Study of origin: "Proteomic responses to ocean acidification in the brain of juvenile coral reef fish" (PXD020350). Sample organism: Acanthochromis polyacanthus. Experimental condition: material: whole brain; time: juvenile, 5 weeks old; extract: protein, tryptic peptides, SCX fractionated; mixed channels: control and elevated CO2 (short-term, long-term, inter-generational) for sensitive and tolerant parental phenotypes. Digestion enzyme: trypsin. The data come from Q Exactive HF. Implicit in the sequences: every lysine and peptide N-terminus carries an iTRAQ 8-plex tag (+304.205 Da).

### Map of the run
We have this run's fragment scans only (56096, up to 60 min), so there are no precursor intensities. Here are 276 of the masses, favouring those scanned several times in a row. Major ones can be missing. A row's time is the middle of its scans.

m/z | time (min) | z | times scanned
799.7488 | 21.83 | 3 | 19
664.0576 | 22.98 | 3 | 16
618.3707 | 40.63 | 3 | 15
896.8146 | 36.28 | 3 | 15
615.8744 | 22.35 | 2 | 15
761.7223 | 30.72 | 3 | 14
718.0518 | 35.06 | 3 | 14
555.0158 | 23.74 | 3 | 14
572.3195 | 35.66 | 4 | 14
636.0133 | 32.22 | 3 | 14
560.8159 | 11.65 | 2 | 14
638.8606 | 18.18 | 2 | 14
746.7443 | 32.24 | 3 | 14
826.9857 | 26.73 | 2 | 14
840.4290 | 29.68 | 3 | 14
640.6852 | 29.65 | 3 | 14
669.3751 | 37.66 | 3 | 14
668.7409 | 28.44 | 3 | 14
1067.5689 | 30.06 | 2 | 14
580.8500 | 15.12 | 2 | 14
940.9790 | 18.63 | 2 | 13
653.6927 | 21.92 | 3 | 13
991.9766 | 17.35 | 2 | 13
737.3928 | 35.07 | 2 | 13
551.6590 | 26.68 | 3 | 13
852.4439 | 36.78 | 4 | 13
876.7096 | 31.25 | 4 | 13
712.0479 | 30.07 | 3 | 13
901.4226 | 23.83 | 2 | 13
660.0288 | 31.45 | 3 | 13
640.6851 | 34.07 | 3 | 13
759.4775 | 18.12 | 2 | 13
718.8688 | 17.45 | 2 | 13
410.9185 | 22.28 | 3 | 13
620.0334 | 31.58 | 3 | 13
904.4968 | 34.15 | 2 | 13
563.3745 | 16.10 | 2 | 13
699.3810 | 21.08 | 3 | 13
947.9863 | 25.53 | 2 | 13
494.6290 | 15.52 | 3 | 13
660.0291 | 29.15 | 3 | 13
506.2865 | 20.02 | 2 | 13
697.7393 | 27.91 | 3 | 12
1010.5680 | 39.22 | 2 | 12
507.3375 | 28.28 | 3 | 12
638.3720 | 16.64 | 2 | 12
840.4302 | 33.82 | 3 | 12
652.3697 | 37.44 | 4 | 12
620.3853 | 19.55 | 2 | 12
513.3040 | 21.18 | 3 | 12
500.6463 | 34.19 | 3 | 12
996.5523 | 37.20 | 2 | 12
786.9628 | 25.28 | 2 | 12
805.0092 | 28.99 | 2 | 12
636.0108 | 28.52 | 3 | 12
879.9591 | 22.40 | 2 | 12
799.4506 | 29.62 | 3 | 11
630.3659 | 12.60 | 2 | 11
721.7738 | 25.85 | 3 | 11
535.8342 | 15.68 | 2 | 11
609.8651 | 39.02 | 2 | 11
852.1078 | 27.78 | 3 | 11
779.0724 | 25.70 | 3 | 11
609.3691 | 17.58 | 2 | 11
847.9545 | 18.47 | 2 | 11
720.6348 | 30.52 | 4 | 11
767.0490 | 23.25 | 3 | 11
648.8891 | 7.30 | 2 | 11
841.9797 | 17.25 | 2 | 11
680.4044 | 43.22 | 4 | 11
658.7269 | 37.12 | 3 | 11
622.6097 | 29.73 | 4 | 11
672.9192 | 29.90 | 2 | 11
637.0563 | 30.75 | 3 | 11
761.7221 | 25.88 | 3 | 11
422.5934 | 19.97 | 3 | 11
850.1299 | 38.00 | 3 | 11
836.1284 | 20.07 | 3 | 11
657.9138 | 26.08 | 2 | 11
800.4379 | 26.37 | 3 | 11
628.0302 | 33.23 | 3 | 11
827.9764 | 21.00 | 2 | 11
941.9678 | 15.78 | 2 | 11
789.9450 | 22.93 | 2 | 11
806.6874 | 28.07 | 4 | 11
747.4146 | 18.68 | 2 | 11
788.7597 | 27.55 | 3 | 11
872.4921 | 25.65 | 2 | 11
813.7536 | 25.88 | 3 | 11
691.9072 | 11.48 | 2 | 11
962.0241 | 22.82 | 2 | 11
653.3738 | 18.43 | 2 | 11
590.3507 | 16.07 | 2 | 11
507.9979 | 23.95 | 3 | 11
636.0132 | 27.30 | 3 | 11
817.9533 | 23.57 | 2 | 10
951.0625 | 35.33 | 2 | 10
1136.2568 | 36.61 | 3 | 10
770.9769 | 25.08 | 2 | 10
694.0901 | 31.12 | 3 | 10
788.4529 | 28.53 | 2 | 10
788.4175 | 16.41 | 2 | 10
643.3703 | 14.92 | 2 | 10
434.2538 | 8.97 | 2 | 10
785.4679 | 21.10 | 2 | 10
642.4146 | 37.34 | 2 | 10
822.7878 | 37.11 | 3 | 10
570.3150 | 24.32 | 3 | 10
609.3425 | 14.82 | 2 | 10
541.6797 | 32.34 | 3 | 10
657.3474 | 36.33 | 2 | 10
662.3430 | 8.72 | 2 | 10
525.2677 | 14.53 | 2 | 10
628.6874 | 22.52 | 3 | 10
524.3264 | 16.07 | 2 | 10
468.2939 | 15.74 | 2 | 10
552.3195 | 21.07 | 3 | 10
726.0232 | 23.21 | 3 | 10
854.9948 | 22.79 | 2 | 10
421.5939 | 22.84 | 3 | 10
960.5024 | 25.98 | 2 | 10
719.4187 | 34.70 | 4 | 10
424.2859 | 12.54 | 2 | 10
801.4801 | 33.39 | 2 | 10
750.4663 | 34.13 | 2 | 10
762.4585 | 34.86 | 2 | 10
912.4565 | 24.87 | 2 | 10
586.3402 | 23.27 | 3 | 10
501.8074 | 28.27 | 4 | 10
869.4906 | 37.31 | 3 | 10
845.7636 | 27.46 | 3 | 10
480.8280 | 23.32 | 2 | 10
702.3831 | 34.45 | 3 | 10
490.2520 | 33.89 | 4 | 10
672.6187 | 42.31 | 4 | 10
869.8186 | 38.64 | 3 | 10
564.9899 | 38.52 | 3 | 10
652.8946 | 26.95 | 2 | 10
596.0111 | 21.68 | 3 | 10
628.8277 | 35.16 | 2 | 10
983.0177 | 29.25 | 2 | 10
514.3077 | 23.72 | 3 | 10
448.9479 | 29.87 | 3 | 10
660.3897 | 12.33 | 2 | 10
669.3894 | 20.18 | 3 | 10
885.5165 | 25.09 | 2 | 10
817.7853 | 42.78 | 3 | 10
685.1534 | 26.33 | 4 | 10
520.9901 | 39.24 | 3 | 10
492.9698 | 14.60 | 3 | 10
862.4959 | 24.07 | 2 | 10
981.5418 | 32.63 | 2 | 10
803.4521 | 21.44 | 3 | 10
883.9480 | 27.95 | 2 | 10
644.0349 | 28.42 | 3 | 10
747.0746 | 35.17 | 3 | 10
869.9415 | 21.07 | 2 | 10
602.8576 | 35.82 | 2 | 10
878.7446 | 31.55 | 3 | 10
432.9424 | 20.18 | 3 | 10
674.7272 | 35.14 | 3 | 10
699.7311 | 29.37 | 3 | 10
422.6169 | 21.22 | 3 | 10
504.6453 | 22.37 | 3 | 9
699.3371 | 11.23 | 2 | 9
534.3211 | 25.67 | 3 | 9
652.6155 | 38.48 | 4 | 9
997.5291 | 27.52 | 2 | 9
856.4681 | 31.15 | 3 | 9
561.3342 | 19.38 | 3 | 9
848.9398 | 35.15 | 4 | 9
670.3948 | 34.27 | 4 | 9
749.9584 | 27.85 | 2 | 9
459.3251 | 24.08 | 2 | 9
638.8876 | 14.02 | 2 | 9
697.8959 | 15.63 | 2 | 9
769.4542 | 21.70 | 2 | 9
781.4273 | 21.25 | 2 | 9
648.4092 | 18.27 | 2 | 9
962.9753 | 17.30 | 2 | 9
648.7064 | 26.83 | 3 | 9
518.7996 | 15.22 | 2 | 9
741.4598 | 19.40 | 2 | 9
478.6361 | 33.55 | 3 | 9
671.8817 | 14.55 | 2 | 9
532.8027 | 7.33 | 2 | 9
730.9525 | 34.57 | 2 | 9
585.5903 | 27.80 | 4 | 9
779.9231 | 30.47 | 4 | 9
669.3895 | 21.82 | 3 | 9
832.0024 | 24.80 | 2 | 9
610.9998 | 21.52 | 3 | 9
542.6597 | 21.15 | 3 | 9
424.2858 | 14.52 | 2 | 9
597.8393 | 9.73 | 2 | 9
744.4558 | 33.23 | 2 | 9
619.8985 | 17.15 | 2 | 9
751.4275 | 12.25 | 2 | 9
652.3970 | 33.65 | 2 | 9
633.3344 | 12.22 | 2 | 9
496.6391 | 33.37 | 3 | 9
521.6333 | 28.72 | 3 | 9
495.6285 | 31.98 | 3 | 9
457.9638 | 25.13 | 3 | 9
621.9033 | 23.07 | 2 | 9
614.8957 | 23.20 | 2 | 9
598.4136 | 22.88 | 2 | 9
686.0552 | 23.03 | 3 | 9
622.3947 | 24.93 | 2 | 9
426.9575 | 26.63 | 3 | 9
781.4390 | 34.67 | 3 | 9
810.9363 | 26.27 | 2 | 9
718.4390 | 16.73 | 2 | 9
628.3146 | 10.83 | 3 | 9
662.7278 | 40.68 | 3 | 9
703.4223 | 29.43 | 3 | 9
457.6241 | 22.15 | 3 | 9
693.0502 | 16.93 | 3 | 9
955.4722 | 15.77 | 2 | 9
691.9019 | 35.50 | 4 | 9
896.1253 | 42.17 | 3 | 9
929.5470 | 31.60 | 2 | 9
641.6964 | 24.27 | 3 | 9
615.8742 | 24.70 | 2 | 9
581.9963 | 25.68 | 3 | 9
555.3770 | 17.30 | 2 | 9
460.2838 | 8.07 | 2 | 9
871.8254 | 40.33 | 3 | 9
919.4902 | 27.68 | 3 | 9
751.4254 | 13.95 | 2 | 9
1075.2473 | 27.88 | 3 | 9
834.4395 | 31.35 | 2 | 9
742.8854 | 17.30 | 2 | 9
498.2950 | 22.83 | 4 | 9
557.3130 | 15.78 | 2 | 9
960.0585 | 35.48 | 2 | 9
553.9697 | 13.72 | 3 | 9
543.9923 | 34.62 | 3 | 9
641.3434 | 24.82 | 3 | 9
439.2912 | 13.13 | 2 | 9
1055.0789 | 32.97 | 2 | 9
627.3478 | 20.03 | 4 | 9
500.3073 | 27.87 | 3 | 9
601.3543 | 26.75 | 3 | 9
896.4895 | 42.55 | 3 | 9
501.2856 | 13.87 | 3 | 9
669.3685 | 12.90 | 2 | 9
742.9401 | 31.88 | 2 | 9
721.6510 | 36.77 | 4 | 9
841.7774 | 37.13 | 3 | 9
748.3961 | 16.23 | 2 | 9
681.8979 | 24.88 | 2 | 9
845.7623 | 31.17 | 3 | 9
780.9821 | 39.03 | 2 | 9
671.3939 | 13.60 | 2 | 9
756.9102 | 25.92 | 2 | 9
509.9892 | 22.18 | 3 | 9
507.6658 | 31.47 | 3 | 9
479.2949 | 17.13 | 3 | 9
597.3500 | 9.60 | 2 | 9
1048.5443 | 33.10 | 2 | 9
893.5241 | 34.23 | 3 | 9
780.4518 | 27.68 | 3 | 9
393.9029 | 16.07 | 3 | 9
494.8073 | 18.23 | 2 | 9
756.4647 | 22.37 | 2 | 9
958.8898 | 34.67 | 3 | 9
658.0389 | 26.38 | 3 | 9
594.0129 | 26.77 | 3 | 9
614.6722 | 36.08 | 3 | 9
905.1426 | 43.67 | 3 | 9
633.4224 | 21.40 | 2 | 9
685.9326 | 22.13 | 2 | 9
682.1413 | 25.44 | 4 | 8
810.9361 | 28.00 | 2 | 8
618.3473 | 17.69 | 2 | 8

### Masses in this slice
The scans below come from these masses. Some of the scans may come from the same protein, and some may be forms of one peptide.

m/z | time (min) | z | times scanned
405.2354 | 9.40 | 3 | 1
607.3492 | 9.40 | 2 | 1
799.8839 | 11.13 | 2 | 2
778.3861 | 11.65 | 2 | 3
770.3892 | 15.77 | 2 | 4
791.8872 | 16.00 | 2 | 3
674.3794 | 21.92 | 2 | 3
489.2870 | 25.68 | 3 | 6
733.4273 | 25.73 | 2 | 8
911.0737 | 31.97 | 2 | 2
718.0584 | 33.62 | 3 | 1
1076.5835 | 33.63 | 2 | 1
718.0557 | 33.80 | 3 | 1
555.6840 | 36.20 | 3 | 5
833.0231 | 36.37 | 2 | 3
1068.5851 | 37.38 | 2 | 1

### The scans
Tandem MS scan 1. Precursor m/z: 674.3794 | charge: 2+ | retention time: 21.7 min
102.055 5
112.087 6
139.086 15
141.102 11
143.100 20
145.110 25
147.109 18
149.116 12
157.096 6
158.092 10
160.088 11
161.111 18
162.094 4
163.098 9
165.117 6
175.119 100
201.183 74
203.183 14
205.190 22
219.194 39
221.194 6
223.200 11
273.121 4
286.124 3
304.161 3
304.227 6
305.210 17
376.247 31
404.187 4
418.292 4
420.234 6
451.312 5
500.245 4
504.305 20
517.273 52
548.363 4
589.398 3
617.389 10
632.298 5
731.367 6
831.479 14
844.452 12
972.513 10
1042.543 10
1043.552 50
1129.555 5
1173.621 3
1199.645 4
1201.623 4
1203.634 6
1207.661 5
Leading candidate: AQLVDLNDR
Confidence in the match: 0.99
Other possibilities: -
Source protein: Neuronal intermediate filament family member 2 (A0A3Q1G6P4)
Peak labels: 112.087 imm. R-NH3; 158.092 y1-NH3; 175.119 y1; 273.121 y2-NH3; 305.210 whole tag; 376.247 b1; 404.187 y3; 500.245 y4-NH3; 504.305 b2; 517.273 y4; 589.398 a3; 617.389 b3; 632.298 y5; 731.367 y6; 831.479 b5; 844.452 y7; 972.513 y8; 1173.621 b8

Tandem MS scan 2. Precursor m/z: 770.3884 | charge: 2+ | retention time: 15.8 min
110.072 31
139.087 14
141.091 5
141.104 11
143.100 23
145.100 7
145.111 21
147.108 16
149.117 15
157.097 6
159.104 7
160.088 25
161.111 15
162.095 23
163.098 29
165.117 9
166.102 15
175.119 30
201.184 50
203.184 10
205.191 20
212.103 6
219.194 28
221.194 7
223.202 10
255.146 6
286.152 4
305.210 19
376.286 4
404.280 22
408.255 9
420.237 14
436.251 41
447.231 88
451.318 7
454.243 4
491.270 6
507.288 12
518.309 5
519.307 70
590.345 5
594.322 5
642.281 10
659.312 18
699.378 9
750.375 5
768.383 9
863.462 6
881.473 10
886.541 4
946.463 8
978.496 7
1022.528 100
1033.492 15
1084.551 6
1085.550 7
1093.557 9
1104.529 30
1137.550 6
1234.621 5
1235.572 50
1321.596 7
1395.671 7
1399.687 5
Leading candidate: MASSSLPDGSQR
Confidence in the match: 0.99
Other possibilities: -
Source protein: Neuronal intermediate filament family member 2 (A0A3Q1G6P4)
Peak labels: 175.119 y1; 286.152 y2-NH3; 408.255 a1; 436.251 b1; 447.231 y4; 507.288 b2; 594.322 b3; 642.281 y6-NH3; 659.312 y6; 750.375 b5-H2O; 768.383 b5; 863.462 b6-H2O; 881.473 b6; 946.463 y9; 1033.492 y10; 1093.557 b8; 1104.529 y11

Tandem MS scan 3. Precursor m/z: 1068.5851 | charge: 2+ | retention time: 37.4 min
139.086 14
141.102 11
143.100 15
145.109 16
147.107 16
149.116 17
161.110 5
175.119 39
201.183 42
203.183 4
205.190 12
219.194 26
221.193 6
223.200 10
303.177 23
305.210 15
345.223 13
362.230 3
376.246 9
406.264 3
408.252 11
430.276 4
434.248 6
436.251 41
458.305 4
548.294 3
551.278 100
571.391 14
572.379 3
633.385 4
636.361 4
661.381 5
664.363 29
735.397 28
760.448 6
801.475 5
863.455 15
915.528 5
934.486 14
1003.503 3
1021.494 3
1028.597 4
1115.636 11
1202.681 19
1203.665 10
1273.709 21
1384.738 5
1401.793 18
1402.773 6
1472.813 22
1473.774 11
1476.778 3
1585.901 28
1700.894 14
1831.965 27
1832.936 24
Leading candidate: MDLAQASSLNTELLGLR
Confidence in the match: 0.99
Other possibilities: -
Source protein: Neuronal intermediate filament family member 2 (A0A3Q1G6P4)
Peak labels: 175.119 y1; 305.210 whole tag; 345.223 y3; 408.252 a1; 436.251 b1; 458.305 y4; 551.278 b2; 571.391 y5; 636.361 a3; 664.363 b3; 735.397 b4; 801.475 y7; 863.455 b5; 915.528 y8; 934.486 b6; 1003.503 b7-H2O; 1028.597 y9; 1115.636 y10; 1202.681 y11; 1273.709 y12; 1384.738 y13-NH3; 1401.793 y13; 1472.813 y14; 1585.901 y15; 1700.894 y16; 1831.965 b15-NH3

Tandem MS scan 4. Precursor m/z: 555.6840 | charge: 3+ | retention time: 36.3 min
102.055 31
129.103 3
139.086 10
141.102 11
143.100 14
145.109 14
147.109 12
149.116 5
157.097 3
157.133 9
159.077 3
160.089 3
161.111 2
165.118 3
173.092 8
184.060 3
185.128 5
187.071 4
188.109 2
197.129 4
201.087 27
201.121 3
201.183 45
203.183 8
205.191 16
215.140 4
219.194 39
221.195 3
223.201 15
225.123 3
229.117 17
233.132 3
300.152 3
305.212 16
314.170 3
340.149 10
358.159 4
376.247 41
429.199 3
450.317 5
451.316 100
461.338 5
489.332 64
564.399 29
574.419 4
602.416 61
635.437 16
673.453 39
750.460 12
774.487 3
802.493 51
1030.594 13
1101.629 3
Leading candidate: ALLAELDALK
Confidence in the match: 0.99
Other possibilities: -
Source protein: Neuronal intermediate filament family member 2 (A0A3Q1G6P4)
Peak labels: 102.055 imm. E; 157.133 int. LA-CO; 159.077 int. DA-CO; 173.092 int. AE-CO; 185.128 int. LA; 187.071 int. DA; 201.087 int. AE; 201.121 int. LD-CO; 229.117 int. LD; 300.152 int. LDA; 305.212 whole tag; 314.170 int. LAE; 340.149 int. ELD-H2O; 358.159 int. ELD; 376.247 b1; 429.199 int. AELD; 451.316 y1; 461.338 a2; 489.332 b2; 564.399 y2; 574.419 a3; 602.416 b3; 635.437 y3; 673.453 b4; 750.460 y4; 802.493 b5; 1030.594 b7; 1101.629 b8

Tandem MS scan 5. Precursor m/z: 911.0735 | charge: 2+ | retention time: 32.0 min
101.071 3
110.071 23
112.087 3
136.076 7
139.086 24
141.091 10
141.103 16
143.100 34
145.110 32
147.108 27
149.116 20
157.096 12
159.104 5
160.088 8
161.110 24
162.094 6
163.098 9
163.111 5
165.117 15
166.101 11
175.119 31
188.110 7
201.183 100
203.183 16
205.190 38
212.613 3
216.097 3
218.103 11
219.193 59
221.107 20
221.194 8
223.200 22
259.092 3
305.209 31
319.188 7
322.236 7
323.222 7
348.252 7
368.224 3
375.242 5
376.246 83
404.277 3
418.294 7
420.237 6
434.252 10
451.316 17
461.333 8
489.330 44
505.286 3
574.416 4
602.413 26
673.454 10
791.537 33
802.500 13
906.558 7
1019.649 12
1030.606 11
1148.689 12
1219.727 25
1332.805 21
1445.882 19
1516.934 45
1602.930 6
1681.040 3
Compared with scan 4, the neutral mass is about 156.10 Da heavier. Recurring here: scan 4's b1, b2, b3, b4, b5 and b7. Moved by the same mass: scan 4's y3 to 791.537 (y4 here), y4 to 906.558 (y5 here).
Leading candidate: ALLAELDALKR
Confidence in the match: 0.99
Other possibilities: -
Source protein: Neuronal intermediate filament family member 2 (A0A3Q1G6P4)
Peak labels: 112.087 imm. R-NH3; 175.119 y1; 305.209 whole tag; 348.252 a1; 376.246 b1; 461.333 a2; 489.330 b2; 574.416 a3; 602.413 b3; 673.454 b4; 791.537 y4; 802.500 b5; 906.558 y5; 1019.649 y6; 1030.606 b7; 1148.689 y7; 1219.727 y8; 1332.805 y9; 1445.882 y10

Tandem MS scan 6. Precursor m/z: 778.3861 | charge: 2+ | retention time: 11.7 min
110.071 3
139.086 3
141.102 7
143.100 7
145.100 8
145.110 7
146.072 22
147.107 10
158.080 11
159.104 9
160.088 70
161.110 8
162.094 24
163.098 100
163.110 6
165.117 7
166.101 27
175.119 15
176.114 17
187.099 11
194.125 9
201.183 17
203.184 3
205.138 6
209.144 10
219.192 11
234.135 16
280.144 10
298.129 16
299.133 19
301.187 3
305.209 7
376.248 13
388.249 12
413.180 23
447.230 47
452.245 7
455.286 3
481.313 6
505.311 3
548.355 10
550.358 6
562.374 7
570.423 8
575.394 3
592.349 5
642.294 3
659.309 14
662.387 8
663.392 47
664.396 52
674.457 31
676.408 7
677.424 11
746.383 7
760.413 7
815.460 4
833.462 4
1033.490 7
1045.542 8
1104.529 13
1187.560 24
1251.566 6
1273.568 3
Against scan 2, this peptide measures about 16.00 Da heavier. Shared peaks include that scan's y1, y4, y6, y10 and y11. Moved by the same mass: scan 2's b1 to 452.245.
Leading candidate: M[Oxidation]ASSSLPDGSQR
Confidence in the match: 0.90
Other possibilities: -
Source protein: Neuronal intermediate filament family member 2 (A0A3Q1G6P4)
Peak labels: 175.119 y1; 447.230 y4; 452.245 b1; 659.309 y6; 746.383 precursor-CH4SO++; 833.462 b6-CH4SO; 1033.490 y10; 1045.542 b8-CH4SO; 1104.529 y11

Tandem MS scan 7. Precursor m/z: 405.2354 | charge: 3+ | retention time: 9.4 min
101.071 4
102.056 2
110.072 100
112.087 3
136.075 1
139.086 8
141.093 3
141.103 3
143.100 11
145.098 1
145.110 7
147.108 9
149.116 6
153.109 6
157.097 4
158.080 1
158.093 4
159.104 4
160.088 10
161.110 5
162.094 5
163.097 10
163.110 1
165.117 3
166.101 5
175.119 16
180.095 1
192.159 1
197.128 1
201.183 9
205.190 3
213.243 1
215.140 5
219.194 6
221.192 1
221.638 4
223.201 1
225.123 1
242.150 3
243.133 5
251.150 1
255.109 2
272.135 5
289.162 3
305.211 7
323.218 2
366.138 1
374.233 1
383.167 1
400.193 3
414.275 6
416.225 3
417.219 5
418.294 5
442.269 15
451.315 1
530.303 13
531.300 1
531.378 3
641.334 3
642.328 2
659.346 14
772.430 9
Leading candidate: HLELQNR
Confidence in the match: 0.99
Other possibilities: -
Source protein: Neuronal intermediate filament family member 2 (A0A3Q1G6P4)
Peak labels: 101.071 imm. Q; 102.056 imm. E; 110.072 imm. H; 112.087 imm. R-NH3; 158.093 y1-NH3; 175.119 y1; 215.140 int. LE-CO; 221.638 b1++; 225.123 int. LE-H2O; 242.150 int. LQ; 243.133 int. LE; 272.135 y2-NH3; 289.162 y2; 305.211 whole tag; 400.193 y3-NH3; 414.275 a1; 417.219 y3; 442.269 b1; 530.303 y4; 641.334 y5-H2O; 659.346 y5; 772.430 y6

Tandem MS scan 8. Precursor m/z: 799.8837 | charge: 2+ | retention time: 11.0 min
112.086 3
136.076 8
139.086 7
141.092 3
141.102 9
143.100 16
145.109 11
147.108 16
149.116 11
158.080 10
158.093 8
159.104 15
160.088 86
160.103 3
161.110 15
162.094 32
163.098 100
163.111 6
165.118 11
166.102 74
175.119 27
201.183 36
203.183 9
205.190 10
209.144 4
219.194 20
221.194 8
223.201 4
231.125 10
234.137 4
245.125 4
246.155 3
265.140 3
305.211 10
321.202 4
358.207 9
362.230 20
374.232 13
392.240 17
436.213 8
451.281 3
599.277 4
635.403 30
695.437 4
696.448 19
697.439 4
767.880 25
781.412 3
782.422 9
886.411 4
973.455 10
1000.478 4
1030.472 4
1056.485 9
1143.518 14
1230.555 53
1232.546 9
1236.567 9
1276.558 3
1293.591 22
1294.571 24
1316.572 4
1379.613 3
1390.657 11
Leading candidate: SSM[Oxidation]SSSLYSSSR
Confidence in the match: 0.90
Other possibilities: -
Source protein: Neuronal intermediate filament family member 2 (A0A3Q1G6P4)
Peak labels: 112.086 imm. R-NH3; 136.076 imm. Y; 158.093 y1-NH3; 175.119 y1; 245.125 y2-NH3; 305.211 whole tag; 392.240 b1; 436.213 y4; 451.281 a2; 599.277 y5; 767.880 precursor-CH4SO++; 886.411 y8; 973.455 y9; 1000.478 b7; 1056.485 y10-CH4SO; 1143.518 y11-CH4SO

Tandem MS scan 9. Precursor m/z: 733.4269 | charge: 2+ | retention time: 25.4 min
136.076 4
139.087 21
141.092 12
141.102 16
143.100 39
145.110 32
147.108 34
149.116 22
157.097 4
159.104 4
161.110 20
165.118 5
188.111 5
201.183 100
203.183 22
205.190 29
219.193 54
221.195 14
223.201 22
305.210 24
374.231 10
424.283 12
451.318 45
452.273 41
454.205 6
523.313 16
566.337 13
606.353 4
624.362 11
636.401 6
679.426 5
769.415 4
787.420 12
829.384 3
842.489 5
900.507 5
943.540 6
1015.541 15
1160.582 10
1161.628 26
Leading candidate: FATYIDK
Confidence in the match: 0.99
Other possibilities: -
Source protein: Neuronal intermediate filament family member 2 (A0A3Q1G6P4)
Peak labels: 136.076 imm. Y; 305.210 whole tag; 424.283 a1; 451.318 y1; 452.273 b1; 523.313 b2; 566.337 y2; 606.353 b3-H2O; 624.362 b3; 679.426 y3; 769.415 b4-H2O; 787.420 b4; 842.489 y4; 900.507 b5; 943.540 y5; 1015.541 b6

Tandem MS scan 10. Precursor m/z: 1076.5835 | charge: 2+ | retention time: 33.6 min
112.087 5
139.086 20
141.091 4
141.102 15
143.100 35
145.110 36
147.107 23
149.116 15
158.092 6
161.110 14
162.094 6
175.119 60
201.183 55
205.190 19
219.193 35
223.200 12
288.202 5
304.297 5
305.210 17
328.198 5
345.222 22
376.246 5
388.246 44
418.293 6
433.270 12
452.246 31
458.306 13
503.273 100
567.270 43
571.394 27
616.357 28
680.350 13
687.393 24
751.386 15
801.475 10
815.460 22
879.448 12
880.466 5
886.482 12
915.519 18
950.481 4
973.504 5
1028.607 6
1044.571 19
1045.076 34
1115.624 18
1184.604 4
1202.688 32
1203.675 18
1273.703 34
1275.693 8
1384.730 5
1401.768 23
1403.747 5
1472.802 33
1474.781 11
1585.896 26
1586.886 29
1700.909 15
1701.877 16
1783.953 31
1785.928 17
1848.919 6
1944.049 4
Against scan 3, this peptide measures about 16.00 Da heavier. Recurring here: scan 3's y9, y10, y11, y12, y13, y14, y15 and y16. Moved by the same mass: that scan's b1 to 452.246, b2 to 567.270, b3 to 680.350, b4 to 751.386, b5 to 879.448.
Leading candidate: M[Oxidation]DLAQASSLNTELLGLR
Confidence in the match: 0.99
Other possibilities: -
Source protein: Neuronal intermediate filament family member 2 (A0A3Q1G6P4)
Peak labels: 112.087 imm. R-NH3; 158.092 y1-NH3; 175.119 y1; 288.202 y2; 305.210 whole tag; 328.198 y3-NH3; 345.222 y3; 452.246 b1; 458.306 y4; 503.273 b2-CH4SO; 567.270 b2; 571.394 y5; 616.357 b3-CH4SO; 680.350 b3; 687.393 b4-CH4SO; 751.386 b4; 801.475 y7; 879.448 b5; 915.519 y8; 950.481 b6; 1028.607 y9; 1115.624 y10; 1202.688 y11; 1273.703 y12; 1384.730 y13-NH3; 1401.768 y13; 1472.802 y14; 1585.896 y15; 1700.909 y16

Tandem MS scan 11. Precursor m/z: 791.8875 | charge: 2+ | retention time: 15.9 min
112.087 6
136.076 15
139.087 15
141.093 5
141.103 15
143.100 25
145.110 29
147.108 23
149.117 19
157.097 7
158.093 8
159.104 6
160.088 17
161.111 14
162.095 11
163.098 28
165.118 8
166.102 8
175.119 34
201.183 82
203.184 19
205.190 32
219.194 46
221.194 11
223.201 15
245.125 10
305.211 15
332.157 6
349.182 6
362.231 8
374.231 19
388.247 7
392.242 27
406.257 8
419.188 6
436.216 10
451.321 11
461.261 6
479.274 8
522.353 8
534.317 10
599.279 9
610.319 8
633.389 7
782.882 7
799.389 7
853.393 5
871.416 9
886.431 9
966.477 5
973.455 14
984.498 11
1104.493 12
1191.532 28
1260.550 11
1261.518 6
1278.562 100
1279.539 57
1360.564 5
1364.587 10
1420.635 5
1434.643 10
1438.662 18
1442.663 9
Relative to scan 8, this peptide measures about 15.99 Da lighter. The peaks in common include that scan's b1, y1, y4, y5 and y9. Moved by the same mass: that scan's b7 to 984.498.
Leading candidate: SSMSSSLYSSSR
Confidence in the match: 0.99
Other possibilities: -
Source protein: Neuronal intermediate filament family member 2 (A0A3Q1G6P4)
Peak labels: 112.087 imm. R-NH3; 136.076 imm. Y; 158.093 y1-NH3; 175.119 y1; 245.125 y2-NH3; 305.211 whole tag; 332.157 y3-NH3; 349.182 y3; 392.242 b1; 419.188 y4-NH3; 436.216 y4; 461.261 b2-H2O; 479.274 b2; 599.279 y5; 610.319 b3; 782.882 precursor-H2O++; 799.389 y7; 853.393 b6-H2O; 871.416 b6; 886.431 y8; 966.477 b7-H2O; 973.455 y9; 984.498 b7; 1104.493 y10; 1191.532 y11

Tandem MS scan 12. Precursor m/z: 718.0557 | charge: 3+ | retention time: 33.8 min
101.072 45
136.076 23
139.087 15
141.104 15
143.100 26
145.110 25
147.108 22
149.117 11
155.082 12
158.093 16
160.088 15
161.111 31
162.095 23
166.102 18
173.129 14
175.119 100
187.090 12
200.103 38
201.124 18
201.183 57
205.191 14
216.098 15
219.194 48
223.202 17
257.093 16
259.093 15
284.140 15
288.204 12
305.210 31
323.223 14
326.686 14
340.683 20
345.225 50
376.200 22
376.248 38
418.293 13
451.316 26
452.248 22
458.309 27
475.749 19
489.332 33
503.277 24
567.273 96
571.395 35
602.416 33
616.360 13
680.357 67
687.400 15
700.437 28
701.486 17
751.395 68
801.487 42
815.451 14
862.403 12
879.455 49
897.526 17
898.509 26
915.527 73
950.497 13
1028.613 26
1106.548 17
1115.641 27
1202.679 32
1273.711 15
The same neutral mass as scan 10, at another charge and at about the same time. Shared peaks include scan 10's y4, y5, y7, y8, y9, y10, y11 and y12.
Leading candidate: M[Oxidation]DLAQASSLNTELLGLR
Confidence in the match: 0.99
Other possibilities: -
Source protein: Neuronal intermediate filament family member 2 (A0A3Q1G6P4)
Peak labels: 101.072 imm. Q; 158.093 y1-NH3; 173.129 int. SL-CO; 175.119 y1; 200.103 int. AQ; 201.124 int. SL; 216.098 int. NT; 288.204 y2; 305.210 whole tag; 345.225 y3; 452.248 b1; 458.309 y4; 503.277 b2-CH4SO; 567.273 b2; 571.395 y5; 616.360 b3-CH4SO; 680.357 b3; 687.400 b4-CH4SO; 700.437 y6; 751.395 b4; 801.487 y7; 879.455 b5; 897.526 y8-H2O; 898.509 y8-NH3; 915.527 y8; 950.497 b6; 1028.613 y9; 1106.548 b8-H2O; 1115.641 y10; 1202.679 y11; 1273.711 y12

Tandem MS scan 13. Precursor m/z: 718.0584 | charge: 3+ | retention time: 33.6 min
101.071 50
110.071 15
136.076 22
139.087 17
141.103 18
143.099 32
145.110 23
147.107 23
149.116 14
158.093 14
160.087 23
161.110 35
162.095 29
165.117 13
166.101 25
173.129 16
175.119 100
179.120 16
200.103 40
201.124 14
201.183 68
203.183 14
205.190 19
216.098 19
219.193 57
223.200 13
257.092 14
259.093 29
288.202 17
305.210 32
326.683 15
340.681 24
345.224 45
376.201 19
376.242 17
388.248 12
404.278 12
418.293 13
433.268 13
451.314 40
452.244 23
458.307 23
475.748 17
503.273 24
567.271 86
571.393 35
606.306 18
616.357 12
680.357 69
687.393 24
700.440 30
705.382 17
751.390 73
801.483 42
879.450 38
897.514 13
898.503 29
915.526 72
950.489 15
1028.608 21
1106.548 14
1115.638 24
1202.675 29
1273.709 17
The same neutral mass as scan 10, in a different charge state and at about the same time. Shared peaks include that scan's y4, y5, y7, y8, y9, y10, y11 and y12.
Leading candidate: M[Oxidation]DLAQASSLNTELLGLR
Confidence in the match: 0.99
Other possibilities: -
Source protein: Neuronal intermediate filament family member 2 (A0A3Q1G6P4)
Peak labels: 101.071 imm. Q; 158.093 y1-NH3; 173.129 int. SL-CO; 175.119 y1; 200.103 int. AQ; 201.124 int. SL; 216.098 int. NT; 288.202 y2; 305.210 whole tag; 345.224 y3; 452.244 b1; 458.307 y4; 503.273 b2-CH4SO; 567.271 b2; 571.393 y5; 616.357 b3-CH4SO; 680.357 b3; 687.393 b4-CH4SO; 700.440 y6; 751.390 b4; 801.483 y7; 879.450 b5; 897.514 y8-H2O; 898.503 y8-NH3; 915.526 y8; 950.489 b6; 1028.608 y9; 1106.548 b8-H2O; 1115.638 y10; 1202.675 y11; 1273.709 y12

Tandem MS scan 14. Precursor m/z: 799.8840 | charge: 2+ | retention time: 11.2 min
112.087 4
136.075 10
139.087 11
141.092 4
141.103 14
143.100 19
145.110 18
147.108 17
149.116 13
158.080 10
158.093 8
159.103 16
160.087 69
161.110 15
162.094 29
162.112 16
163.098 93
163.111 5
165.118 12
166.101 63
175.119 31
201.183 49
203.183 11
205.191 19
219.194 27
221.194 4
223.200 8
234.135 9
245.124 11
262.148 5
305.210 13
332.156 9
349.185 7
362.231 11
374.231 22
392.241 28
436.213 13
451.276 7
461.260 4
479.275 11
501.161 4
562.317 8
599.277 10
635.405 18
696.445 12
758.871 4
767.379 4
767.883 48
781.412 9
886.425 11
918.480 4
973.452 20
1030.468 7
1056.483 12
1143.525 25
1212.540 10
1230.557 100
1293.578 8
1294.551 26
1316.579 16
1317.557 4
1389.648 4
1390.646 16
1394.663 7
Same precursor as scan 8 and at about the same time. Shared peaks include that scan's b1, y1, y4, y5, y8 and y9.
Leading candidate: SSM[Oxidation]SSSLYSSSR
Confidence in the match: 0.99
Other possibilities: -
Source protein: Neuronal intermediate filament family member 2 (A0A3Q1G6P4)
Peak labels: 112.087 imm. R-NH3; 136.075 imm. Y; 158.093 y1-NH3; 175.119 y1; 245.124 y2-NH3; 262.148 y2; 305.210 whole tag; 332.156 y3-NH3; 349.185 y3; 392.241 b1; 436.213 y4; 451.276 a2; 461.260 b2-H2O; 479.275 b2; 599.277 y5; 767.883 precursor-CH4SO++; 886.425 y8; 973.452 y9; 1143.525 y11-CH4SO

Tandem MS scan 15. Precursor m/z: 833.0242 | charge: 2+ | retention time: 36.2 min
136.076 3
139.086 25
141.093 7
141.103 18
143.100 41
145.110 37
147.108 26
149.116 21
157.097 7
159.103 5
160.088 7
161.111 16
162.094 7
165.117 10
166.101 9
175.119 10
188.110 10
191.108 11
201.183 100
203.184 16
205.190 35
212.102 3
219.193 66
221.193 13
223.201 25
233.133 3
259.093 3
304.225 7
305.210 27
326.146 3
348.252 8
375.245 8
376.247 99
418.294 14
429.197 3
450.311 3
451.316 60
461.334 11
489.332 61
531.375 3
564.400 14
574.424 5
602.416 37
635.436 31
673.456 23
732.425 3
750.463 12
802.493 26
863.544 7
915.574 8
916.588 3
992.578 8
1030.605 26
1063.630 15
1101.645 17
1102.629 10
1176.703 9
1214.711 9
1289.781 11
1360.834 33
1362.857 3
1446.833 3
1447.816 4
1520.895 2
The same neutral mass as scan 4, at another charge and at about the same time. Recurring here: scan 4's b4, b5, b7, b8, y1, y2, y3 and y4.
Leading candidate: ALLAELDALK
Confidence in the match: 0.99
Other possibilities: -
Source protein: Neuronal intermediate filament family member 2 (A0A3Q1G6P4)
Peak labels: 305.210 whole tag; 348.252 a1; 376.247 b1; 429.197 int. AELD; 451.316 y1; 461.334 a2; 489.332 b2; 564.400 y2; 574.424 a3; 602.416 b3; 635.436 y3; 673.456 b4; 750.463 y4; 802.493 b5; 863.544 y5; 915.574 b6; 992.578 y6; 1030.605 b7; 1063.630 y7; 1101.645 b8; 1176.703 y8; 1214.711 b9; 1289.781 y9

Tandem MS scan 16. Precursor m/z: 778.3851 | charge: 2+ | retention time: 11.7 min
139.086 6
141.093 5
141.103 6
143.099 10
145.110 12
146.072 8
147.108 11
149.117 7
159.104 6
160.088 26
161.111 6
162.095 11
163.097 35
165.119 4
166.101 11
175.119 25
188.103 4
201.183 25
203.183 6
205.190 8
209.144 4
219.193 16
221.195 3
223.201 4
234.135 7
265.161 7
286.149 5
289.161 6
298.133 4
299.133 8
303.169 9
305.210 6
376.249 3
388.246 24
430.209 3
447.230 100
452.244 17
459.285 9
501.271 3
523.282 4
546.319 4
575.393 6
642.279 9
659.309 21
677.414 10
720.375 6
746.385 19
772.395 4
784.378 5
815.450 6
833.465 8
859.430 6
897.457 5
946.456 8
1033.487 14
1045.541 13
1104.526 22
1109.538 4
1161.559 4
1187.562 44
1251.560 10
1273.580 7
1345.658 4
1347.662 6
Same precursor as scan 6 and at about the same time. Recurring here: scan 6's b1, y1, y4, y6, y10 and y11.
Leading candidate: M[Oxidation]ASSSLPDGSQR
Confidence in the match: 0.99
Other possibilities: -
Source protein: Neuronal intermediate filament family member 2 (A0A3Q1G6P4)
Peak labels: 175.119 y1; 286.149 y2-NH3; 305.210 whole tag; 430.209 y8++; 447.230 y4; 452.244 b1; 459.285 b2-CH4SO; 523.282 b2; 546.319 b3-CH4SO; 642.279 y6-NH3; 659.309 y6; 746.385 precursor-CH4SO++; 772.395 y7; 784.378 b5; 833.465 b6-CH4SO; 859.430 y8; 897.457 b6; 946.456 y9; 1033.487 y10; 1045.541 b8-CH4SO; 1104.526 y11; 1109.538 b8

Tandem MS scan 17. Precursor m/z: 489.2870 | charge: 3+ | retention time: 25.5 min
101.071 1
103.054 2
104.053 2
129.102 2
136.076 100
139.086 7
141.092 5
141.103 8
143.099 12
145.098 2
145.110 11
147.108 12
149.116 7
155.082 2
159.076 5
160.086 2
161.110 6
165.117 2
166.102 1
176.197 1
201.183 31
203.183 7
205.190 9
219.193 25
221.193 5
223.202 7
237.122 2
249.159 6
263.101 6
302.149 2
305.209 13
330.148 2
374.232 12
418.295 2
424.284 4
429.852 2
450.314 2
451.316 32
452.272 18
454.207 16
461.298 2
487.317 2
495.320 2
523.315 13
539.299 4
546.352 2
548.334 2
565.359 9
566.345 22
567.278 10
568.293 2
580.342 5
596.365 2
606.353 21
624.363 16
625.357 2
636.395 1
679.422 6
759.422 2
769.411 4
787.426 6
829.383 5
Same neutral mass as scan 9, in a different charge state and at about the same time. Shared peaks include scan 9's b2, b3, b4, y1, y2 and y3.
Leading candidate: FATYIDK
Confidence in the match: 0.99
Other possibilities: -
Source protein: Neuronal intermediate filament family member 2 (A0A3Q1G6P4)
Peak labels: 136.076 imm. Y; 305.209 whole tag; 424.284 a1; 451.316 y1; 495.320 a2; 523.315 b2; 548.334 y2-H2O; 566.345 y2; 596.365 a3; 606.353 b3-H2O; 624.363 b3; 679.422 y3; 769.411 b4-H2O; 787.426 b4

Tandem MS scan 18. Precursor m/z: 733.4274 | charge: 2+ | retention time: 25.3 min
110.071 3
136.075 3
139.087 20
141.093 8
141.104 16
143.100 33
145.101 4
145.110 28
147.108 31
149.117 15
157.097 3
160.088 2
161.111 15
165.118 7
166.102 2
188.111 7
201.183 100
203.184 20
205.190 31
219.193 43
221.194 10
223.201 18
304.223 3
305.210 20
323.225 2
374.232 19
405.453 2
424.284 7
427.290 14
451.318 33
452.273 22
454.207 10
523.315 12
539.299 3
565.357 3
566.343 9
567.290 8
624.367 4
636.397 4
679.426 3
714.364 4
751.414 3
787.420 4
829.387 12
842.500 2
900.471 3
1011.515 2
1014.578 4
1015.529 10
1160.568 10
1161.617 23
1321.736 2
Same precursor as scan 9 and at about the same time. Recurring here: scan 9's b2, b3, b4, b6, y1, y2, y3 and y4.
Leading candidate: FATYIDK
Confidence in the match: 0.99
Other possibilities: -
Source protein: Neuronal intermediate filament family member 2 (A0A3Q1G6P4)
Peak labels: 136.075 imm. Y; 305.210 whole tag; 424.284 a1; 451.318 y1; 452.273 b1; 523.315 b2; 566.343 y2; 624.367 b3; 679.426 y3; 787.420 b4; 842.500 y4; 1014.578 y6; 1015.529 b6

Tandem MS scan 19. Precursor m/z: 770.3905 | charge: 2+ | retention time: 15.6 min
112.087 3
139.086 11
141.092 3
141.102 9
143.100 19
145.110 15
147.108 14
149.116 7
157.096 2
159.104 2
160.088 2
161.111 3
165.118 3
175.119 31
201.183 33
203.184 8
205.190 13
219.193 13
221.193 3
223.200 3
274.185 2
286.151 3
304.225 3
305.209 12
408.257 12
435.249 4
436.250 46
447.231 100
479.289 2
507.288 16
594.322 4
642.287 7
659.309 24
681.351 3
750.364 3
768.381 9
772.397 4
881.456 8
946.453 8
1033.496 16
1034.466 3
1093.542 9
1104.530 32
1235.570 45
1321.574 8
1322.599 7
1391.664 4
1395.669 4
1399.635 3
The same precursor as scan 2 and at about the same time. The peaks in common include scan 2's b6, b8, y1, y4, y6, y9, y10 and y11.
Leading candidate: MASSSLPDGSQR
Confidence in the match: 0.99
Other possibilities: -
Source protein: Neuronal intermediate filament family member 2 (A0A3Q1G6P4)
Peak labels: 112.087 imm. R-NH3; 175.119 y1; 286.151 y2-NH3; 305.209 whole tag; 408.257 a1; 436.250 b1; 447.231 y4; 479.289 a2; 507.288 b2; 594.322 b3; 642.287 y6-NH3; 659.309 y6; 681.351 b4; 750.364 b5-H2O; 768.381 b5; 772.397 y7; 881.456 b6; 946.453 y9; 1033.496 y10; 1093.542 b8; 1104.530 y11

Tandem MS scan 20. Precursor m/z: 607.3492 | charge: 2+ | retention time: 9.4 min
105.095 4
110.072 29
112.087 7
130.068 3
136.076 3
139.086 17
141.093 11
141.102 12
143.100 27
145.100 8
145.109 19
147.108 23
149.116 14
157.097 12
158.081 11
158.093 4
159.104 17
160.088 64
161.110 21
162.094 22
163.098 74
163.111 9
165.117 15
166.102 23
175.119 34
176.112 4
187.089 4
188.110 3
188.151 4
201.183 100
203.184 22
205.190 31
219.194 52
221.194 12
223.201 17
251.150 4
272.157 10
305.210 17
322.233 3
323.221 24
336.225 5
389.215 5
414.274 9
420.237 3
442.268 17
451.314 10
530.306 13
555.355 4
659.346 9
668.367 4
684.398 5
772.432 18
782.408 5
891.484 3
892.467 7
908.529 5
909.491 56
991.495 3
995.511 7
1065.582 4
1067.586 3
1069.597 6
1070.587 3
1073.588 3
The same neutral mass as scan 7, in a different charge state and at about the same time. Shared peaks include scan 7's b1, y1, y4, y5 and y6.
Leading candidate: HLELQNR
Confidence in the match: 0.90
Other possibilities: -
Source protein: Neuronal intermediate filament family member 2 (A0A3Q1G6P4)
Peak labels: 110.072 imm. H; 112.087 imm. R-NH3; 158.093 y1-NH3; 175.119 y1; 305.210 whole tag; 414.274 a1; 442.268 b1; 530.306 y4; 555.355 b2; 659.346 y5; 684.398 b3; 772.432 y6

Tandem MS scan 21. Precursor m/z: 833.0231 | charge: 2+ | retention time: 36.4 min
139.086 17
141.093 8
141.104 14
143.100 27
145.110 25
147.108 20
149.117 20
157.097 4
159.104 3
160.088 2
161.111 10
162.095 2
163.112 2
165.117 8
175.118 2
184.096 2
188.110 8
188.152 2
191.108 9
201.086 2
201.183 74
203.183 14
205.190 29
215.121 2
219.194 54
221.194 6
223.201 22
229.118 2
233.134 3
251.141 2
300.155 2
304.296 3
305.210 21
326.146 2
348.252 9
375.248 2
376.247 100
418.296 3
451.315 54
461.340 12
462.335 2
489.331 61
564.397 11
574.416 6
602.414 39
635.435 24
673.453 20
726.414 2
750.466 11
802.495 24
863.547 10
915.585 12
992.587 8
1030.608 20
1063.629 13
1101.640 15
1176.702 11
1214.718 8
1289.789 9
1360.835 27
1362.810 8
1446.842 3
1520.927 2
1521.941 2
Same neutral mass as scan 4, at another charge and at about the same time. The peaks in common include that scan's b4, b5, b7, b8, y1, y2, y3 and y4.
Leading candidate: ALLAELDALK
Confidence in the match: 0.99
Other possibilities: -
Source protein: Neuronal intermediate filament family member 2 (A0A3Q1G6P4)
Peak labels: 201.086 int. AE; 229.118 int. LD; 300.155 int. LDA; 305.210 whole tag; 348.252 a1; 376.247 b1; 451.315 y1; 461.340 a2; 489.331 b2; 564.397 y2; 574.416 a3; 602.414 b3; 635.435 y3; 673.453 b4; 750.466 y4; 802.495 b5; 863.547 y5; 915.585 b6; 992.587 y6; 1030.608 b7; 1063.629 y7; 1101.640 b8; 1176.702 y8; 1214.718 b9; 1289.789 y9

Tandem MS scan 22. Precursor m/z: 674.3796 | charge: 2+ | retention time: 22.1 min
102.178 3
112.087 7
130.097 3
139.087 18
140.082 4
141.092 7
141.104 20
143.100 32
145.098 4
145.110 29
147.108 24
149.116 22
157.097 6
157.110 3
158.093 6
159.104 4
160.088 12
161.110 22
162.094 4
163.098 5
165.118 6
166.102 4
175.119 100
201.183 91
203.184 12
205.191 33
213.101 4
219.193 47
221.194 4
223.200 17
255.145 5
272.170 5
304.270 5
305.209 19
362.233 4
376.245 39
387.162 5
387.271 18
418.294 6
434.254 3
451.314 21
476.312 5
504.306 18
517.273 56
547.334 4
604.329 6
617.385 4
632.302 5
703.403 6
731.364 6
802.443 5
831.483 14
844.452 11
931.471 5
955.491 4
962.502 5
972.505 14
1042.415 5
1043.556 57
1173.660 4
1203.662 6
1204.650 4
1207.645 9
The same precursor as scan 1 and at about the same time. Recurring here: scan 1's b3, b5, y1, y4, y5, y6, y7 and y8.
Leading candidate: AQLVDLNDR
Confidence in the match: 0.99
Other possibilities: -
Source protein: Neuronal intermediate filament family member 2 (A0A3Q1G6P4)
Peak labels: 112.087 imm. R-NH3; 157.110 y1-H2O; 158.093 y1-NH3; 175.119 y1; 305.209 whole tag; 376.245 b1; 387.162 y3-NH3; 476.312 a2; 504.306 b2; 517.273 y4; 617.385 b3; 632.302 y5; 731.364 y6; 831.483 b5; 844.452 y7; 955.491 y8-NH3; 972.505 y8; 1173.660 b8

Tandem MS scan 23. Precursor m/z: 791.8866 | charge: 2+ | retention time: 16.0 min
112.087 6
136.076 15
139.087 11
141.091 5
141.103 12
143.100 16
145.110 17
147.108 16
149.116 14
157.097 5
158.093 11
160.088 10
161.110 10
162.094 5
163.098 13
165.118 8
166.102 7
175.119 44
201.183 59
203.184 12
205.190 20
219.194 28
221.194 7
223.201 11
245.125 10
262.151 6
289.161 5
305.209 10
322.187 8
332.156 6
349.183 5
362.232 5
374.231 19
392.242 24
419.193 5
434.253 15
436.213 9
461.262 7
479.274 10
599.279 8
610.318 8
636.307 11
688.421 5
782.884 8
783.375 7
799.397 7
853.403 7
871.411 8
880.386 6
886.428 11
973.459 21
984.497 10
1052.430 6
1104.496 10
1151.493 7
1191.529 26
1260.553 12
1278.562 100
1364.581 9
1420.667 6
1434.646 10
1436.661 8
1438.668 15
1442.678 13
Same precursor as scan 11 and at about the same time. Recurring here: scan 11's y3, y4, y5, y7, y8, y9, y10 and y11.
Leading candidate: SSMSSSLYSSSR
Confidence in the match: 0.99
Other possibilities: -
Source protein: Neuronal intermediate filament family member 2 (A0A3Q1G6P4)
Peak labels: 112.087 imm. R-NH3; 136.076 imm. Y; 158.093 y1-NH3; 175.119 y1; 245.125 y2-NH3; 262.151 y2; 332.156 y3-NH3; 349.183 y3; 392.242 b1; 419.193 y4-NH3; 436.213 y4; 461.262 b2-H2O; 479.274 b2; 599.279 y5; 610.318 b3; 782.884 precursor-H2O++; 783.375 precursor-NH3++; 799.397 y7; 853.403 b6-H2O; 871.411 b6; 886.428 y8; 973.459 y9; 984.497 b7; 1104.496 y10; 1191.529 y11

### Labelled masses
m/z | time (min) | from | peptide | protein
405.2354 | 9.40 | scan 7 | HLELQNR | Neuronal intermediate filament family member 2 (A0A3Q1G6P4)
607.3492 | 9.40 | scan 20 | HLELQNR | Neuronal intermediate filament family member 2 (A0A3Q1G6P4)
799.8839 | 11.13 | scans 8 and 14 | SSM[Oxidation]SSSLYSSSR | Neuronal intermediate filament family member 2 (A0A3Q1G6P4)
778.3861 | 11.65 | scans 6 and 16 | M[Oxidation]ASSSLPDGSQR | Neuronal intermediate filament family member 2 (A0A3Q1G6P4)
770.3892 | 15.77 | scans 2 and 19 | MASSSLPDGSQR | Neuronal intermediate filament family member 2 (A0A3Q1G6P4)
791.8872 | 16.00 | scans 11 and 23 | SSMSSSLYSSSR | Neuronal intermediate filament family member 2 (A0A3Q1G6P4)
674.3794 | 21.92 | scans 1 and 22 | AQLVDLNDR | Neuronal intermediate filament family member 2 (A0A3Q1G6P4)
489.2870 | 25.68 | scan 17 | FATYIDK | Neuronal intermediate filament family member 2 (A0A3Q1G6P4)
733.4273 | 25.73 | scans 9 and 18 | FATYIDK | Neuronal intermediate filament family member 2 (A0A3Q1G6P4)
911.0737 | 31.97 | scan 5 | ALLAELDALKR | Neuronal intermediate filament family member 2 (A0A3Q1G6P4)
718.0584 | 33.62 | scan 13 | M[Oxidation]DLAQASSLNTELLGLR | Neuronal intermediate filament family member 2 (A0A3Q1G6P4)
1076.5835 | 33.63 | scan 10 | M[Oxidation]DLAQASSLNTELLGLR | Neuronal intermediate filament family member 2 (A0A3Q1G6P4)
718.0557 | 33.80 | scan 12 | M[Oxidation]DLAQASSLNTELLGLR | Neuronal intermediate filament family member 2 (A0A3Q1G6P4)
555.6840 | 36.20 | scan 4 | ALLAELDALK | Neuronal intermediate filament family member 2 (A0A3Q1G6P4)
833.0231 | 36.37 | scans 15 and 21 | ALLAELDALK | Neuronal intermediate filament family member 2 (A0A3Q1G6P4)
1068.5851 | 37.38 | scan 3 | MDLAQASSLNTELLGLR | Neuronal intermediate filament family member 2 (A0A3Q1G6P4)

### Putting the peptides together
- Scans 1, 2, 3, 4, 5, 6, 7, 8, 9, 10, 11, 12, 13, 14, 15, 16, 17, 18, 19, 20, 21, 22 and 23: 8 peptides of Neuronal intermediate filament family member 2 (A0A3Q1G6P4). These scans cover residues 25-36, 47-75, 80-95 and 98-115 of its 397 residues.